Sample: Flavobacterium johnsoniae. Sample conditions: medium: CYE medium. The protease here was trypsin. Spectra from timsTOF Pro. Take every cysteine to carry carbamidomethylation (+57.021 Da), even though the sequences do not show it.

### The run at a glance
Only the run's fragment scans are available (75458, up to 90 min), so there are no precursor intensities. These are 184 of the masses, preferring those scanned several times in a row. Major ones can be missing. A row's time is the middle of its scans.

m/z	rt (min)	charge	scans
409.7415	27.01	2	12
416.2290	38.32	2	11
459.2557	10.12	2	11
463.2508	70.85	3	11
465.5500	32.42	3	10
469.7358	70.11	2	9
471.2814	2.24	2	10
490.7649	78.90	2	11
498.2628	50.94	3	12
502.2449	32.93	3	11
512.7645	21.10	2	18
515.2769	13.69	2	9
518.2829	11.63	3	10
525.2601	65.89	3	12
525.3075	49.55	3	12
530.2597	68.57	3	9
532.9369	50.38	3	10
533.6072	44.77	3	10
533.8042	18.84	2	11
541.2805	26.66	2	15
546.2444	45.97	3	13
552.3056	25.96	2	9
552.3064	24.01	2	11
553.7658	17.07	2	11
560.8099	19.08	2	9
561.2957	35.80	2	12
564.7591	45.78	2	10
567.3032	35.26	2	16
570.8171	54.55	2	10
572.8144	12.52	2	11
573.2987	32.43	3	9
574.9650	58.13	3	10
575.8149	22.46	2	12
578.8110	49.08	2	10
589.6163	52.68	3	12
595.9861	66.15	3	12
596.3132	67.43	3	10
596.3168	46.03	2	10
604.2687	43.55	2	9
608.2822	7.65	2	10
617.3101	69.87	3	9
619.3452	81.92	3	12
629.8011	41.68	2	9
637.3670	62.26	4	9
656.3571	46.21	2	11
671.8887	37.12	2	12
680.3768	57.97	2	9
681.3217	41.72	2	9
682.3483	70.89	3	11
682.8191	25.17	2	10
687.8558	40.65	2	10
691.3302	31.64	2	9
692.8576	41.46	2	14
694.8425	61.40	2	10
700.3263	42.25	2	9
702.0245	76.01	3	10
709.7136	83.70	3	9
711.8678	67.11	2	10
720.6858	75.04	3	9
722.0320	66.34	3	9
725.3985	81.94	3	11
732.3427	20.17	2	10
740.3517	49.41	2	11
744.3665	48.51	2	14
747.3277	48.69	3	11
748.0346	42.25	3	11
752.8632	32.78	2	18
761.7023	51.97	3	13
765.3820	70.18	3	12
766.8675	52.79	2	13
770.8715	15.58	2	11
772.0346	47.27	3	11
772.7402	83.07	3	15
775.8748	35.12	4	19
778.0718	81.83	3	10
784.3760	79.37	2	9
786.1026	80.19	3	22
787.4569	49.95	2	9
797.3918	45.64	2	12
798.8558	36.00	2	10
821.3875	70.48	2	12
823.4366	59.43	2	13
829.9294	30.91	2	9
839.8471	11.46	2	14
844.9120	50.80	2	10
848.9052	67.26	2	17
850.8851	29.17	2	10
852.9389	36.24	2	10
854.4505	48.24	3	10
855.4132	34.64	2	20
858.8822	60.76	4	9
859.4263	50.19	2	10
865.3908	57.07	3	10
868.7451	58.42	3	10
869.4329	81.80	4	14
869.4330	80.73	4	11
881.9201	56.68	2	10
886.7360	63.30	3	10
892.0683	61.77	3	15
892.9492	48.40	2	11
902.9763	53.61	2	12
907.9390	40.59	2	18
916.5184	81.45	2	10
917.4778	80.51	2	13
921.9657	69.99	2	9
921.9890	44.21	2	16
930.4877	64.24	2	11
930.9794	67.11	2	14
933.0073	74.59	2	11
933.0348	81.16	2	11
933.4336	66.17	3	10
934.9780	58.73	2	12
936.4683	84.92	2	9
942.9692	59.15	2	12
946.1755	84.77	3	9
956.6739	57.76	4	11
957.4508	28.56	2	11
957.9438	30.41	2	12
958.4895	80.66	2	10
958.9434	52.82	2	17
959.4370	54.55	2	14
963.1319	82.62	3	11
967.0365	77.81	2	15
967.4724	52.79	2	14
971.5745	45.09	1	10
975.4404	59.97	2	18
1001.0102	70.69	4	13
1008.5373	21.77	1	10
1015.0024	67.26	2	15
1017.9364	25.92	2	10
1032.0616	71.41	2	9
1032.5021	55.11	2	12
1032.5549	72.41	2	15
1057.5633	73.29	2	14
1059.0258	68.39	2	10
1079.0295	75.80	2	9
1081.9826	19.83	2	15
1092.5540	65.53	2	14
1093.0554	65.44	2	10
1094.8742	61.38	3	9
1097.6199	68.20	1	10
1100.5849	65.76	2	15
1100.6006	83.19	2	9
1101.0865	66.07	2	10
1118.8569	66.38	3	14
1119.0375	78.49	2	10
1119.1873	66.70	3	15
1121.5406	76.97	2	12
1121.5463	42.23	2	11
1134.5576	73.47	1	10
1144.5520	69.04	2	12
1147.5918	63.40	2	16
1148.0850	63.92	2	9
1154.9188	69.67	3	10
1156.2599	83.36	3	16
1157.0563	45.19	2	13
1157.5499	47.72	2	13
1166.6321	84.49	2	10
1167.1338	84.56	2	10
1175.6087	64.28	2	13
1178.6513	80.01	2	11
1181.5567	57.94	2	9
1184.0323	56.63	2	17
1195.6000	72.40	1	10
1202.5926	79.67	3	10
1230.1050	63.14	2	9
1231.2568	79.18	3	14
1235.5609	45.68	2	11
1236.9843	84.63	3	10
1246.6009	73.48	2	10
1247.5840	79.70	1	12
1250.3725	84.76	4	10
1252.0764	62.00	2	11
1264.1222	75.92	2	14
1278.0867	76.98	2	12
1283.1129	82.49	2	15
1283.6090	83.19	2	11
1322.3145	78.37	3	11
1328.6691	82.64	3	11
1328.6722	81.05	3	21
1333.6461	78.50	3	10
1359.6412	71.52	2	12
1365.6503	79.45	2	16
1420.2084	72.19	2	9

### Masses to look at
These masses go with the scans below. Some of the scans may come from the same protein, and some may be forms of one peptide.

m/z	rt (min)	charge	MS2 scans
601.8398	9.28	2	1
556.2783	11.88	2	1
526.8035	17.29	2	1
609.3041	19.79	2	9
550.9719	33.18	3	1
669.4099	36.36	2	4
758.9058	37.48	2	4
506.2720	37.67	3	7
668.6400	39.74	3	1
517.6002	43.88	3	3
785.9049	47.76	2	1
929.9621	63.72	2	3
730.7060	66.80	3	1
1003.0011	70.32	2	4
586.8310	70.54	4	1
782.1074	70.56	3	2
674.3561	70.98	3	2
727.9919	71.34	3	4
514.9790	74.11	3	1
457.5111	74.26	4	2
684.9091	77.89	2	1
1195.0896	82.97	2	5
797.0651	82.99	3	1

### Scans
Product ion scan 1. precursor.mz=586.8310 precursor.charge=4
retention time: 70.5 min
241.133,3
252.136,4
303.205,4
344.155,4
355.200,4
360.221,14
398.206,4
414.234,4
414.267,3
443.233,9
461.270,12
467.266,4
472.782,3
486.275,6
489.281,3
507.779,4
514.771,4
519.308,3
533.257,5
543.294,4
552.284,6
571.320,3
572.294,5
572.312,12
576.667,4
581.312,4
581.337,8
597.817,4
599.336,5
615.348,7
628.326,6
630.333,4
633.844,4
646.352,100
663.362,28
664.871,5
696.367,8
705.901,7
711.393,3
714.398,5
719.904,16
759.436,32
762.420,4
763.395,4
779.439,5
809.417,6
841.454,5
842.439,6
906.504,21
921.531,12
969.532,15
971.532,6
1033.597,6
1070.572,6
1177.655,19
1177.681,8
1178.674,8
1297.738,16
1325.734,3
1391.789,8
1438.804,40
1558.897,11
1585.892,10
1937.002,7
Likeliest peptide: AGLKDPNKPIGSFIFLGQTGVGK, 0.99
Ion assignments: y3 303.205 | GQTG internal 344.155 | PIGS internal 355.200 | y4 360.221 | GLKD internal 414.234 | y5 461.270 | b5-H2O 467.266 | y6-H2O 571.320 | y6-NH3 572.312 | b12-NH3++ 581.312 | PIGSFI internal 615.348 | y7 646.352 | b13++ 663.362 | b7 696.367 | b14-NH3++ 711.393 | b21+++ 714.398 | b14++ 719.904 | y8 759.436 | b16-NH3++ 841.454 | y9 906.504 | b9 921.531 | b12 1178.674 | b13 1325.734 | b14 1438.804 | b15 1585.892

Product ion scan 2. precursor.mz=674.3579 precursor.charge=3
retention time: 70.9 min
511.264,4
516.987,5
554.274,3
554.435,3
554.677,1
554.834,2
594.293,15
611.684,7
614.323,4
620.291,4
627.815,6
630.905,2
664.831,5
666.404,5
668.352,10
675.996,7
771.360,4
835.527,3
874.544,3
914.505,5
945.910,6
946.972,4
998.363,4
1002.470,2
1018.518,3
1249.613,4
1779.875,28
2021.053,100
Likeliest peptide: KLPQIDGSMHFTASTFLK, 0.60
Ion assignments: b10++ 554.274 | b11++ 627.815 | precursor-H2O+++ 668.352 | y8 914.505 | y17++ 946.972 | y16 1779.875 | precursor 2021.053

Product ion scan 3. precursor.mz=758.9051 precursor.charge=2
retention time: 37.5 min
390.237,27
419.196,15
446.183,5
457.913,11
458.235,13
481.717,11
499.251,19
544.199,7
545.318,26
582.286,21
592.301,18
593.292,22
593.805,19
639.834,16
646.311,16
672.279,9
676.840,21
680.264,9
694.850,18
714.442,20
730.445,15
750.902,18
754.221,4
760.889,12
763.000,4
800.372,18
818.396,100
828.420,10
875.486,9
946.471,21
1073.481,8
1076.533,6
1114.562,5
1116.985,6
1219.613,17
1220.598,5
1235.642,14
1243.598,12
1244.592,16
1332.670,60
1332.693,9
Likeliest peptide: ALLSWKPESDDKK, 0.99
Ion assignments: y3 390.237 | y5 592.301 | b12-H2O++ 676.840 | y7-H2O 800.372 | y7 818.396 | y8 946.471 | y9-H2O 1114.562 | y10 1219.613 | y11 1332.670

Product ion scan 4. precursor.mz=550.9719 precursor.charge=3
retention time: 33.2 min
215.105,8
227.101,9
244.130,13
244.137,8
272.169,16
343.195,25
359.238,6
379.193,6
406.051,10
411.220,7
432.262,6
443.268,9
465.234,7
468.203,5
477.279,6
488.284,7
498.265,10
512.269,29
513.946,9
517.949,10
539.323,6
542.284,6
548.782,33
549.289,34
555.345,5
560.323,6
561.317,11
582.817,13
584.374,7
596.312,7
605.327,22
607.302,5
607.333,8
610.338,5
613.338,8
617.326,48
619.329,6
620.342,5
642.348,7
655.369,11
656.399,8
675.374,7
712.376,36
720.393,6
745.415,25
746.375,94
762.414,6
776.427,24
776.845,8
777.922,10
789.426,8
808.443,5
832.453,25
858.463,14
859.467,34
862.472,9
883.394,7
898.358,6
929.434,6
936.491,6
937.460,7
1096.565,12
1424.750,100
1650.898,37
Likeliest peptide: VKDVITYSKEEALR, 0.99
Ion assignments: b3 343.195 | y3 359.238 | ITYS internal 465.234 | y4 488.284 | y8++ 498.265 | y13+++ 517.949 | y9++ 548.782 | y9++ iso1 549.289 | b5 555.345 | y10-H2O++ 596.312 | y10++ 605.327 | y5 617.326 | b6 656.399 | y12++ 712.376 | y6 745.415 | y13++ 776.427 | y7 832.453 | y9 1096.565 | precursor 1650.898

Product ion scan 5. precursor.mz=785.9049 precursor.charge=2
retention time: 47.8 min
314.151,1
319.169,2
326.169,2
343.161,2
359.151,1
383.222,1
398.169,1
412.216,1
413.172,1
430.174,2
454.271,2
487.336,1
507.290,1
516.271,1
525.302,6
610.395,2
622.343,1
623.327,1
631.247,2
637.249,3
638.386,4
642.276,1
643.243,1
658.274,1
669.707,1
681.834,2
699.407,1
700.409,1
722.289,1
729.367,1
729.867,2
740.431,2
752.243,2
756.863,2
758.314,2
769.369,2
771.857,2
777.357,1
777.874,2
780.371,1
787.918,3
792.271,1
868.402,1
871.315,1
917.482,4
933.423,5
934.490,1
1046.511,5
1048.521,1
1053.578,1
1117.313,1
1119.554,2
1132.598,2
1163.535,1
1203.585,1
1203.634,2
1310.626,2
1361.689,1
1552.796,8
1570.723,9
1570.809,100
Likeliest peptide: LPDKAIDALDEAGSR, 0.75
Ion assignments: y3 319.169 | b3 326.169 | b4 454.271 | b5-H2O 507.290 | b5 525.302 | a6 610.395 | y12++ 623.327 | b6 638.386 | y14++ 729.367 | y14++ iso1 729.867 | y9 933.423 | y10 1046.511 | precursor 1570.809

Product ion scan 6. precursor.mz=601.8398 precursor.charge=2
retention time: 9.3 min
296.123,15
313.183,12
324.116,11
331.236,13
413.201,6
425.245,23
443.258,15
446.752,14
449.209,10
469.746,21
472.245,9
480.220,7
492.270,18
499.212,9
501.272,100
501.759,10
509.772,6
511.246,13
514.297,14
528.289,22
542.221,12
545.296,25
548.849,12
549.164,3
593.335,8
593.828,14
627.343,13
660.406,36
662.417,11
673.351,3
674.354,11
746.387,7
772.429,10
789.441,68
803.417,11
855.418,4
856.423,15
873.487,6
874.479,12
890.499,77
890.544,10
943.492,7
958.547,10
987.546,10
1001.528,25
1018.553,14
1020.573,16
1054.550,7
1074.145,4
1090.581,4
Likeliest peptide: IAQTESNKLAK, 0.99
Ion assignments: b3 313.183 | y3 331.236 | SNKL internal 443.258 | y9-NH3++ 501.272 | y9++ 509.772 | y10++ 545.296 | precursor-NH3++ 593.335 | y6 660.406 | y7-NH3 772.429 | y7 789.441 | b8-NH3 855.418 | y8 890.499 | y9-NH3 1001.528 | y9 1018.553

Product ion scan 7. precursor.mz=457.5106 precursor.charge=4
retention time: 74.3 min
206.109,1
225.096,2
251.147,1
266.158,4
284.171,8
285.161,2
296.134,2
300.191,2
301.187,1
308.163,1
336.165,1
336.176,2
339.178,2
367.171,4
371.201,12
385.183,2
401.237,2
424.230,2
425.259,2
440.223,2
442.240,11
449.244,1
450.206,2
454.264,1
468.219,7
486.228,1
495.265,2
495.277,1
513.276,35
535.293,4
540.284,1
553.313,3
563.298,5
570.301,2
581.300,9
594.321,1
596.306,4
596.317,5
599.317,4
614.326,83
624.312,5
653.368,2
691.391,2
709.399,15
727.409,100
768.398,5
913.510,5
Likeliest peptide: AIHILNNLAVDLDHLR, 0.90
Ion assignments: y3 425.259 | y4 540.284 | y5 653.368 | y6 768.398

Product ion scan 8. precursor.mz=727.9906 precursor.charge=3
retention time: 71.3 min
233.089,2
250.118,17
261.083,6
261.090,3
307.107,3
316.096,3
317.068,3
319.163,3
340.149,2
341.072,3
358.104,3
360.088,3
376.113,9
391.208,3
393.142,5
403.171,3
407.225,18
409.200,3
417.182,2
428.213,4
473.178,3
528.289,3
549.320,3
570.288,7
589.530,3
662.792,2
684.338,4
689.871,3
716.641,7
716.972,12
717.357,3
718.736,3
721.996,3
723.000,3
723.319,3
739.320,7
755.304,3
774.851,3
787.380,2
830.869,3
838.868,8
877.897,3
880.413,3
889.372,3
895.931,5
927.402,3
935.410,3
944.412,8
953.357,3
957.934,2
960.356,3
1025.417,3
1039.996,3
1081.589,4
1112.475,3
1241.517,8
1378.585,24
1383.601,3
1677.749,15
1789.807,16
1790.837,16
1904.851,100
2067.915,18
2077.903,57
Likeliest peptide: NYDIQAVHMDDYFYPYK, 0.99
Ion assignments: a2 250.118 | b2-NH3 261.090 | b3-NH3 376.113 | b3 393.142 | y3 407.225 | DIQA internal 428.213 | y4 570.288 | y5 717.357 | precursor-H2O+++ 721.996 | y11++ 739.320 | y12++ 774.851 | y13++ 838.868 | y6 880.413 | y15-NH3++ 944.412 | y9 1241.517 | y10 1378.585 | y14 1789.807 | y15 1904.851 | y16 2067.915

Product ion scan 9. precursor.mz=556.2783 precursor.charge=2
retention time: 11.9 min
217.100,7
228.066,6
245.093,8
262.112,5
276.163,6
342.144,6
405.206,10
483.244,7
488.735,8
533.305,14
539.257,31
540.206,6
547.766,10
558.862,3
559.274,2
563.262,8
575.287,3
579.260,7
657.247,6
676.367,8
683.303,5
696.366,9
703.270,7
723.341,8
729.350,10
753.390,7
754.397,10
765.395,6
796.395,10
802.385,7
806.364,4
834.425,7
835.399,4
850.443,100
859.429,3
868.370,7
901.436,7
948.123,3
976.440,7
Likeliest peptide: FNPGYKETR, 0.99
Ion assignments: b2-NH3 245.093 | y2 276.163 | b3-NH3 342.144 | y3 405.206 | y4 533.305 | precursor-NH3++ 547.766 | PGYKE internal 575.287 | b5 579.260 | y5 696.366 | y6 753.390 | y7 850.443

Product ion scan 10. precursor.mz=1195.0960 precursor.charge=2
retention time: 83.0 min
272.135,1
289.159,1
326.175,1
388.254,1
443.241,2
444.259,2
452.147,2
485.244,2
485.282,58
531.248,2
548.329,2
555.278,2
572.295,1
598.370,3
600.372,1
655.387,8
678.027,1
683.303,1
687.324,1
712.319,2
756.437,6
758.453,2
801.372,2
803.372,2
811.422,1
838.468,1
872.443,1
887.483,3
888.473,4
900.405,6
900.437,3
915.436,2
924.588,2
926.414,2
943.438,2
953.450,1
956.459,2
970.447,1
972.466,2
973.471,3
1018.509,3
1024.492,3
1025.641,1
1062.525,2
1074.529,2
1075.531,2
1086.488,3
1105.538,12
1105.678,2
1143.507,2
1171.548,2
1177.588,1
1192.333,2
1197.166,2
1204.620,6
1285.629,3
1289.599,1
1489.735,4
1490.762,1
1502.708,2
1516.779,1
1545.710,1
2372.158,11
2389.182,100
Likeliest peptide: IEVTEDNVADVVSMMTGIPVNR, 0.99
Ion assignments: y2-NH3 272.135 | y2 289.159 | b4 443.241 | y4 485.282 | b5 572.295 | y5 598.370 | y6 655.387 | b6 687.324 | y7 756.437 | b7 801.372 | y8 887.483 | b8 900.437 | b9-H2O 953.450 | y9 1018.509 | y19++ 1024.492 | b10 1086.488 | y10 1105.538 | y11 1204.620 | y14 1489.735 | b14 1502.708 | precursor 2389.182

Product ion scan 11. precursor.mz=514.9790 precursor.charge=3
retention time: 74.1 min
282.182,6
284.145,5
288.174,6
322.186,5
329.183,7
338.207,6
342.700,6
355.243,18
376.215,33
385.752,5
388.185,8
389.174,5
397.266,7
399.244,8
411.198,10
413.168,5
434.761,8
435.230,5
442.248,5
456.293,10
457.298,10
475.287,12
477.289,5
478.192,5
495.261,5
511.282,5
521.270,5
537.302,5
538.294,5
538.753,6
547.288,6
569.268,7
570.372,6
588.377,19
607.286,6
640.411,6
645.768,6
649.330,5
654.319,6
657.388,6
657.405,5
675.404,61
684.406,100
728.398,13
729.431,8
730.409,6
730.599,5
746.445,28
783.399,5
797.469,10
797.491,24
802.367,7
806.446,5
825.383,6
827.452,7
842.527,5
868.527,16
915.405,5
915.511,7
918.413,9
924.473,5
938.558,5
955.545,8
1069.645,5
Likeliest peptide: RVVTLDLASLVAGTK, 0.99
Ion assignments: VAGT internal 329.183 | y7++ 338.207 | b6++ 342.700 | b3 355.243 | y4 376.215 | b7++ 399.244 | b8++ 434.761 | b4 456.293 | y5 475.287 | y6-H2O 570.372 | y6 588.377 | y7-H2O 657.388 | y7 675.404 | b6 684.406 | y8 746.445 | b7 797.491 | b8 868.527 | b9 955.545 | y11-H2O 1069.645

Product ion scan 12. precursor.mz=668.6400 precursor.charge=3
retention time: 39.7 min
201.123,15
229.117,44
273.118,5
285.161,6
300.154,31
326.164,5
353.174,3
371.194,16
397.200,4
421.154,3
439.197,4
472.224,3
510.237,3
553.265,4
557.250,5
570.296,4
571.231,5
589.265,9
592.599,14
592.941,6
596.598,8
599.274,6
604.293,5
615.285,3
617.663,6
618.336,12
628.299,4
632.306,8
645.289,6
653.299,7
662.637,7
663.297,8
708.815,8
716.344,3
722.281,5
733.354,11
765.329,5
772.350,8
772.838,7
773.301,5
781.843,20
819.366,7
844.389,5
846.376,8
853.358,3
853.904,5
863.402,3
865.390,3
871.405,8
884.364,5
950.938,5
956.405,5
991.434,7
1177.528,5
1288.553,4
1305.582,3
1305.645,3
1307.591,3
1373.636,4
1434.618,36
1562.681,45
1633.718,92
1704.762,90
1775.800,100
Likeliest peptide: DLAAAQEQWEEDSKNNR, 0.99
Ion assignments: a2 201.123 | b2 229.117 | b3 300.154 | b4 371.194 | b6-NH3 553.265 | b6 570.296 | y9++ 589.265 | y15+++ 592.599 | y5 618.336 | y10++ 653.299 | precursor-H2O+++ 662.637 | y11-H2O++ 708.815 | y6-NH3 716.344 | y6 733.354 | y12-H2O++ 772.838 | y12++ 781.843 | y7-H2O 844.389 | y8 991.434 | y9 1177.528 | y10-NH3 1288.553 | y10 1305.582 | y11 1434.618 | y12 1562.681 | y13 1633.718 | y14 1704.762 | y15 1775.800

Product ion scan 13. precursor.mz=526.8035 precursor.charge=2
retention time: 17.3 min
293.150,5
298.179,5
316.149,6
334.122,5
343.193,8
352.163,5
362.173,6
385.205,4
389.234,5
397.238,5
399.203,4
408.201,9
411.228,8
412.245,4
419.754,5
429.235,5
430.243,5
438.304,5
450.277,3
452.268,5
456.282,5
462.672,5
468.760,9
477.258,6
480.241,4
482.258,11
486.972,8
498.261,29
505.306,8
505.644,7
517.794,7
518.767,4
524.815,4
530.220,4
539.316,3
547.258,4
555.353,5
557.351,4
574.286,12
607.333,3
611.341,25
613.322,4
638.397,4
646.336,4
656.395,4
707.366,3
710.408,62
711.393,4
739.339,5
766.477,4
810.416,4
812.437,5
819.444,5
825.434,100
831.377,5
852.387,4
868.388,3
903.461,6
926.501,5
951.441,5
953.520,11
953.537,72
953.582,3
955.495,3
Compared with scan 4, the neutral mass is about 598.30 Da lighter. The peaks in common include scan 4's b3, b5 and b6. Shifted by that mass: scan 4's y9 to 498.261 (y4 here).
Likeliest peptide: VKDVITYSK, 0.99
Ion assignments: b3 343.193 | DVIT internal 429.235 | KDVI internal 456.282 | y8-NH3++ 468.760 | y4-H2O 480.241 | y4 498.261 | precursor-H2O++ 517.794 | b5 555.353 | y5 611.341 | b6-H2O 638.397 | b6 656.395 | y6 710.408 | y7 825.434 | y8 953.537

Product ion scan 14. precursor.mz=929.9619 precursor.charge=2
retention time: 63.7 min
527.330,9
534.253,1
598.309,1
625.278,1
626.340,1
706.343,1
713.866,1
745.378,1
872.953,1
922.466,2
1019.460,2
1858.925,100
Likeliest peptide: DLTEMAEEGKLDPVVGR, 0.60
Ion assignments: y5 527.330 | y12-H2O++ 626.340 | precursor 1858.925

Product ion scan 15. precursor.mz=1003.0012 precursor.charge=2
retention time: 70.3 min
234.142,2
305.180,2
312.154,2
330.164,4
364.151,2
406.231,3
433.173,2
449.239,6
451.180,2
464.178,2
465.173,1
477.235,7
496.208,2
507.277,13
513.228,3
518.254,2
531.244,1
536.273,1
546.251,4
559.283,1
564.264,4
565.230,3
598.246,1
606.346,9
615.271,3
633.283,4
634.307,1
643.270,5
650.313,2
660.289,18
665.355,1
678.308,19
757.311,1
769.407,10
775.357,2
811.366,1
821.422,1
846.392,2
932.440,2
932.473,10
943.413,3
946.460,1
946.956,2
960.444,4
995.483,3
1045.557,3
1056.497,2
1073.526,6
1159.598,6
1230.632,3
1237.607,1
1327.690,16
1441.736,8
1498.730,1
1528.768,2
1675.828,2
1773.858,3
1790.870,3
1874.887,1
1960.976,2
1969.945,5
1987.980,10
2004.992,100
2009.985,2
Likeliest peptide: ITDFSNPANIYYVTTASK, 0.99
Ion assignments: y2 234.142 | y3 305.180 | b3-H2O 312.154 | b3 330.164 | TDF internal 364.151 | y4 406.231 | a4 449.239 | TDFS internal 451.180 | DFSN internal 464.178 | b4 477.235 | y5 507.277 | a5 536.273 | b5-H2O 546.251 | b5 564.264 | y6 606.346 | a6 650.313 | b6-H2O 660.289 | b6 678.308 | y7 769.407 | b7 775.357 | b8 846.392 | y8 932.473 | b9-NH3 943.413 | y17++ 946.460 | y17++ iso1 946.956 | b9 960.444 | y9 1045.557 | b10-NH3 1056.497 | b10 1073.526 | y10 1159.598 | y11 1230.632 | y12 1327.690 | y13 1441.736 | b13 1498.730 | y14 1528.768 | y15 1675.828 | y16-NH3 1773.858 | y16 1790.870 | y17-NH3 1874.887 | precursor 2004.992

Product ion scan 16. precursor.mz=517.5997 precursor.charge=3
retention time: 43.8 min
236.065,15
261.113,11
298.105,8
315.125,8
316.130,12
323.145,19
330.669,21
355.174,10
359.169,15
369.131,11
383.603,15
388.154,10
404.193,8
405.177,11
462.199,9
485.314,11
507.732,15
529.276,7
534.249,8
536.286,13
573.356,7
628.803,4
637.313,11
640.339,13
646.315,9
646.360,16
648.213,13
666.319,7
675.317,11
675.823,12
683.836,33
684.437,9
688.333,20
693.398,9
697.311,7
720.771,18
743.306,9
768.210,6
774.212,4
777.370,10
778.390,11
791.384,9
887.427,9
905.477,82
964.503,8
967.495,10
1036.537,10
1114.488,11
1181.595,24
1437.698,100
Likeliest peptide: IAGQEFPDEKAFAK, 0.90
Ion assignments: QEF internal 405.177 | GQEF internal 462.199 | b6 646.315 | y12-NH3++ 675.317 | y12-NH3++ iso1 675.823 | y12++ 683.836 | PDEKAF internal 688.333 | y6 693.398 | y7-NH3 791.384 | y8 905.477 | y10 1181.595 | y13 1437.698

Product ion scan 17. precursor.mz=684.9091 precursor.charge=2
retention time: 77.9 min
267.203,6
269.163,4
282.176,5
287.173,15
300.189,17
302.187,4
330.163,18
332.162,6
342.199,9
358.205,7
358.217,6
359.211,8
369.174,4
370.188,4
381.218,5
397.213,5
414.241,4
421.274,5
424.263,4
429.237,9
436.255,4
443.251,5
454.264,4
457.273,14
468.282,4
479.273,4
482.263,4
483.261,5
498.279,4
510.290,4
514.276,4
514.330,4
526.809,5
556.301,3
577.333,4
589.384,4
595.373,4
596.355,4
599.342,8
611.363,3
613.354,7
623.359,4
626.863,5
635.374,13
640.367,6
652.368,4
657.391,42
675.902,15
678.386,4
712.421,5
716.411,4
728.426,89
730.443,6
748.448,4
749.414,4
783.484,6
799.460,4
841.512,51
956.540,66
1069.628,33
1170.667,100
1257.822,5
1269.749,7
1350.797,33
Likeliest peptide: VVTLDLASLVAGT[Dehydrated]K, 0.90
Ion assignments: y3-H2O 269.163 | b3-H2O 282.176 | y3 287.173 | b3 300.189 | TLD internal 330.163 | LDL internal 342.199 | y4 358.205 | TLDL internal 443.251 | y5 457.273 | b5-H2O 510.290 | y11-NH3++ 526.809 | y12-NH3++ 577.333 | y13-NH3++ 626.863 | y13++ 635.374 | y7-NH3 640.367 | y7 657.391 | precursor-H2O++ 675.902 | b7 712.421 | y8 728.426 | b8 799.460 | y9 841.512 | y10 956.540 | y11 1069.628 | y12 1170.667 | y13 1269.749

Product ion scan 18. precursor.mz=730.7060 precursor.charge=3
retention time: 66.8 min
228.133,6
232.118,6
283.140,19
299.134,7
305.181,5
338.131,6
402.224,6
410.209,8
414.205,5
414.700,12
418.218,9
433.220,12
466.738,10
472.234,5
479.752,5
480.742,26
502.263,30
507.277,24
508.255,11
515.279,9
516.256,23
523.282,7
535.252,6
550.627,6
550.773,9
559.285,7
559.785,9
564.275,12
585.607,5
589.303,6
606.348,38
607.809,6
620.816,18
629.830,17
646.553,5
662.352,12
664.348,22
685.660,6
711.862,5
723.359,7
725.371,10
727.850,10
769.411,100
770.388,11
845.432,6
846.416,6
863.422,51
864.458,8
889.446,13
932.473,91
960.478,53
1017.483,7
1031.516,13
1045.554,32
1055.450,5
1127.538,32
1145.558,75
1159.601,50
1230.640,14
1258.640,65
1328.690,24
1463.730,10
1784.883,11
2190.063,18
Relative to scan 15, the neutral mass is about 185.11 Da heavier. Recurring here: scan 15's y3, y5, y6, y7, y8, y9, y10 and y11. Shifted by that mass: that scan's b3 to 515.279 (b5 here), b4 to 662.352 (b6 here), b6 to 863.422 (b8 here), b7 to 960.478 (b9 here), b8 to 1031.516 (b10 here).
Likeliest peptide: GKITDFSNPANIYYVTTASK, 0.99
Ion assignments: NI internal 228.133 | NPA internal 283.140 | SNP internal 299.134 | y3 305.181 | y8++ 466.738 | b9-NH3++ 472.234 | b9++ 480.742 | y5 507.277 | b5 515.279 | b10++ 516.256 | y9++ 523.282 | PANIY internal 559.285 | b11-H2O++ 564.275 | y6 606.348 | b12-H2O++ 620.816 | b12++ 629.830 | b6 662.352 | y12++ 664.348 | y7 769.411 | b8 863.422 | y8 932.473 | b9 960.478 | b10 1031.516 | y9 1045.554 | b11-H2O 1127.538 | b11 1145.558 | y10 1159.601 | y11 1230.640 | b12 1258.640 | b16 1784.883

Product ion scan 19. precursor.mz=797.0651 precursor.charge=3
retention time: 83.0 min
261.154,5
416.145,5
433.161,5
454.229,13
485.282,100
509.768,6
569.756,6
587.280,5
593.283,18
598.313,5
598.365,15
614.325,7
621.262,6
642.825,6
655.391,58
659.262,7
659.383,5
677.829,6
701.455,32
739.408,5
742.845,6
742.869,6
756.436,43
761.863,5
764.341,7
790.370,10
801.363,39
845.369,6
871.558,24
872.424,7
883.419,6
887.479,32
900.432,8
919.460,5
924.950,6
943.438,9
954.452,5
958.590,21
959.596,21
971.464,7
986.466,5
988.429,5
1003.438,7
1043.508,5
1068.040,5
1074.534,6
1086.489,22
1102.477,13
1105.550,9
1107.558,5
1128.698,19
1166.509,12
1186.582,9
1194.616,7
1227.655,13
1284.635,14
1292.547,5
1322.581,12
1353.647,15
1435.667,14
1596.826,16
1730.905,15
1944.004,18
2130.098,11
Same neutral mass as scan 10, at another charge and at about the same time. Recurring here: scan 10's b8, b10, y4, y5, y6, y7, y8 and y10.
Likeliest peptide: IEVTEDNVADVVSMMTGIPVNR, 0.99
Ion assignments: y4 485.282 | y9++ 509.768 | y5 598.365 | y6 655.391 | y7-NH3 739.408 | y7 756.436 | b7 801.363 | b8-NH3 883.419 | y8 887.479 | b8 900.432 | b9-NH3 954.452 | b9 971.464 | b10 1086.489 | y10 1105.550 | b12 1284.635 | b13-H2O 1353.647

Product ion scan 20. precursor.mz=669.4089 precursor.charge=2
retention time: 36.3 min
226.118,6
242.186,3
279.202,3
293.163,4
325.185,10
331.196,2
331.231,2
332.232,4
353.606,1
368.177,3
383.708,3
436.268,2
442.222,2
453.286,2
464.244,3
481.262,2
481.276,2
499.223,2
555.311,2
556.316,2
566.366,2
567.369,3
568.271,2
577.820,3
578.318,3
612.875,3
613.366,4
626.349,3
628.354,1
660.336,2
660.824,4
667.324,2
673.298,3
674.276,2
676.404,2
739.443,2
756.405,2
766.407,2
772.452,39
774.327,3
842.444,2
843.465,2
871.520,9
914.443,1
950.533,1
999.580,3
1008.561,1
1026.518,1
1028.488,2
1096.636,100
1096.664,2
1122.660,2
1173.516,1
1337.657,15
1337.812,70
Likeliest peptide: IKPQVPSSAVIAK, 0.99
Ion assignments: PQ internal 226.118 | b2 242.186 | PQV internal 325.185 | y3 331.231 | y9++ 436.268 | PSSAVI internal 555.311 | b5 566.366 | y12++ 612.875 | y8 772.452 | y9 871.520 | y10 999.580 | y11 1096.636 | precursor 1337.812

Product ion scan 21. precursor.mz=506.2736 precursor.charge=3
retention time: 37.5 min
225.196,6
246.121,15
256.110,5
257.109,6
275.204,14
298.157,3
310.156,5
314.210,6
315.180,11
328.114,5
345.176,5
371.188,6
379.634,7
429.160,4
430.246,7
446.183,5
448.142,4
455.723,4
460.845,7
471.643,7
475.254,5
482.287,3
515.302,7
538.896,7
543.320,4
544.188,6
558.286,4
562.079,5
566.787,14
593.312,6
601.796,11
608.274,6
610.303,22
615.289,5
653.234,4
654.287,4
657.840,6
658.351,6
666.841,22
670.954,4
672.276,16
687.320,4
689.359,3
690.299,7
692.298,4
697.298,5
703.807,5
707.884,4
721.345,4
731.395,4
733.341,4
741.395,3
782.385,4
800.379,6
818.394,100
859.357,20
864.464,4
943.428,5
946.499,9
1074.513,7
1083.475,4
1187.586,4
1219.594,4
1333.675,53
Likeliest peptide: ALLSWKPESDDKK, 0.99
Ion assignments: y2 275.204 | LLS internal 314.210 | PESD internal 429.160 | LSWK internal 515.302 | PESDD internal 544.188 | y9++ 566.787 | y10-NH3++ 601.796 | y10++ 610.303 | y11-H2O++ 657.840 | y11++ 666.841 | y6 721.345 | y7-H2O 800.379 | y7 818.394 | y8 946.499 | y10 1219.594

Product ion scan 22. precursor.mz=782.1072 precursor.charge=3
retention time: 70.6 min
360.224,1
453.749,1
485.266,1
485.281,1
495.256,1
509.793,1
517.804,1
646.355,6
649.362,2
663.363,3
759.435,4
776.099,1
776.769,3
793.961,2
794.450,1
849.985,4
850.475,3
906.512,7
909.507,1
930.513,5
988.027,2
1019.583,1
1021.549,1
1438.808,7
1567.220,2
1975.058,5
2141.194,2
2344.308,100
The same neutral mass as scan 1, at another charge and at about the same time. The peaks in common include scan 1's b13++, b14, y4, y7, y8 and y9.
Likeliest peptide: AGLKDPNKPIGSFIFLGQTGVGK, 0.90
Ion assignments: y4 360.224 | y9++ 453.749 | b5 485.266 | SFIF internal 495.256 | b10++ 517.804 | y7 646.355 | b13++ 663.363 | y8 759.435 | precursor-H2O+++ 776.099 | b16++ 849.985 | y9 906.512 | y18++ 930.513 | y19++ 988.027 | y10 1019.583 | b20++ 1021.549 | b14 1438.808 | y19 1975.058 | b21 2141.194 | precursor 2344.308

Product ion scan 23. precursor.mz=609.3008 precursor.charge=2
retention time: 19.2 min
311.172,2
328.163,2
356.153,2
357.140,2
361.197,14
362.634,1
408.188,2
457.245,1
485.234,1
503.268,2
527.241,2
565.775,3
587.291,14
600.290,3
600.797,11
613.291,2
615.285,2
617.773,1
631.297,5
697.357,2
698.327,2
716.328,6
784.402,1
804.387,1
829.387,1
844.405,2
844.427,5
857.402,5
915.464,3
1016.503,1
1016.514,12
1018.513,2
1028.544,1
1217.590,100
Likeliest peptide: SNTAKEPEWR, 0.99
Ion assignments: b4-H2O 356.153 | b4-NH3 357.140 | y2 361.197 | b5-NH3 485.234 | y9++ 565.775 | y4 587.291 | precursor-H2O++ 600.290 | b6-H2O 613.291 | b6 631.297 | y5-H2O 698.327 | y5 716.328 | y6 844.427 | b8 857.402 | y7 915.464 | y8 1016.514 | precursor 1217.590

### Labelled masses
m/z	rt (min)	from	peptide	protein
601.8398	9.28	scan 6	IAQTESNKLAK	ATP-dependent Clp protease ATP-binding subunit ClpC (A0A1M5PDC3)
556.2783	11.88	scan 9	FNPGYKETR	Glycosyl hydrolase-like 10 domain-containing protein (A5FAG6)
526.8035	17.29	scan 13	VKDVITYSK	ATP-dependent Clp protease ATP-binding subunit ClpC (A0A1M5PDC3)
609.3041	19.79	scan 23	SNTAKEPEWR	Glycosyl hydrolase-like 10 domain-containing protein (A5FAG6)
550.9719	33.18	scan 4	VKDVITYSKEEALR	ATP-dependent Clp protease ATP-binding subunit ClpC (A0A1M5PDC3)
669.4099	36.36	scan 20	IKPQVPSSAVIAK	Glycosyl hydrolase-like 10 domain-containing protein (A5FAG6)
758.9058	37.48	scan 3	ALLSWKPESDDKK	Glycosyl hydrolase-like 10 domain-containing protein (A5FAG6)
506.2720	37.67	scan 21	ALLSWKPESDDKK	Glycosyl hydrolase-like 10 domain-containing protein (A5FAG6)
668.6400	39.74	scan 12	DLAAAQEQWEEDSKNNR	ATP-dependent Clp protease ATP-binding subunit ClpC (A0A1M5PDC3)
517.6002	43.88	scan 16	IAGQEFPDEKAFAK	Glycosyl hydrolase-like 10 domain-containing protein (A5FAG6)
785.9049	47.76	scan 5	LPDKAIDALDEAGSR (uncertain)	ATP-dependent Clp protease ATP-binding subunit ClpC (A0A1M5PDC3), if the peptide is right
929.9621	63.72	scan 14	DLTEMAEEGKLDPVVGR (uncertain)	ATP-dependent Clp protease ATP-binding subunit ClpC (A0A1M5PDC3), if the peptide is right
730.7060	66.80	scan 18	GKITDFSNPANIYYVTTASK	Glycosyl hydrolase-like 10 domain-containing protein (A5FAG6)
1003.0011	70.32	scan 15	ITDFSNPANIYYVTTASK	Glycosyl hydrolase-like 10 domain-containing protein (A5FAG6)
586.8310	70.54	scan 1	AGLKDPNKPIGSFIFLGQTGVGK	ATP-dependent Clp protease ATP-binding subunit ClpC (A0A1M5PDC3)
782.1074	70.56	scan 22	AGLKDPNKPIGSFIFLGQTGVGK	ATP-dependent Clp protease ATP-binding subunit ClpC (A0A1M5PDC3)
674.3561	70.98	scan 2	KLPQIDGSMHFTASTFLK (uncertain)	Glycosyl hydrolase-like 10 domain-containing protein (A5FAG6), if the peptide is right
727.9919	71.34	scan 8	NYDIQAVHMDDYFYPYK	Glycosyl hydrolase-like 10 domain-containing protein (A5FAG6)
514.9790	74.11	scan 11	RVVTLDLASLVAGTK	ATP-dependent Clp protease ATP-binding subunit ClpC (A0A1M5PDC3)
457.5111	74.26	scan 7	AIHILNNLAVDLDHLR	ATP-dependent Clp protease ATP-binding subunit ClpC (A0A1M5PDC3)
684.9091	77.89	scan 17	VVTLDLASLVAGT[Dehydrated]K	ATP-dependent Clp protease ATP-binding subunit ClpC (A0A1M5PDC3)
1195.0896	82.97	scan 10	IEVTEDNVADVVSMMTGIPVNR	ATP-dependent Clp protease ATP-binding subunit ClpC (A0A1M5PDC3)
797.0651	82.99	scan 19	IEVTEDNVADVVSMMTGIPVNR	ATP-dependent Clp protease ATP-binding subunit ClpC (A0A1M5PDC3)

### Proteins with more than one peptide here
- Scans 1, 4, 6, 7, 10, 11, 12, 13, 17, 19 and 22: 9 peptides of ATP-dependent Clp protease ATP-binding subunit ClpC (SAMN05444388_105331, A0A1M5PDC3). These scans cover residues 9-22, 45-60, 268-282, 482-531 and 559-581 of its 848 residues. Scans 5 and 14 may belong here too.
- Scans 3, 8, 9, 15, 16, 18, 20, 21 and 23: 8 peptides of Glycosyl hydrolase-like 10 domain-containing protein (Fjoh_4809, A5FAG6). These scans cover residues 160-168, 181-211, 334-343, 403-415, 420-432 and 441-460 of its 493 residues. Scan 2 may belong here too.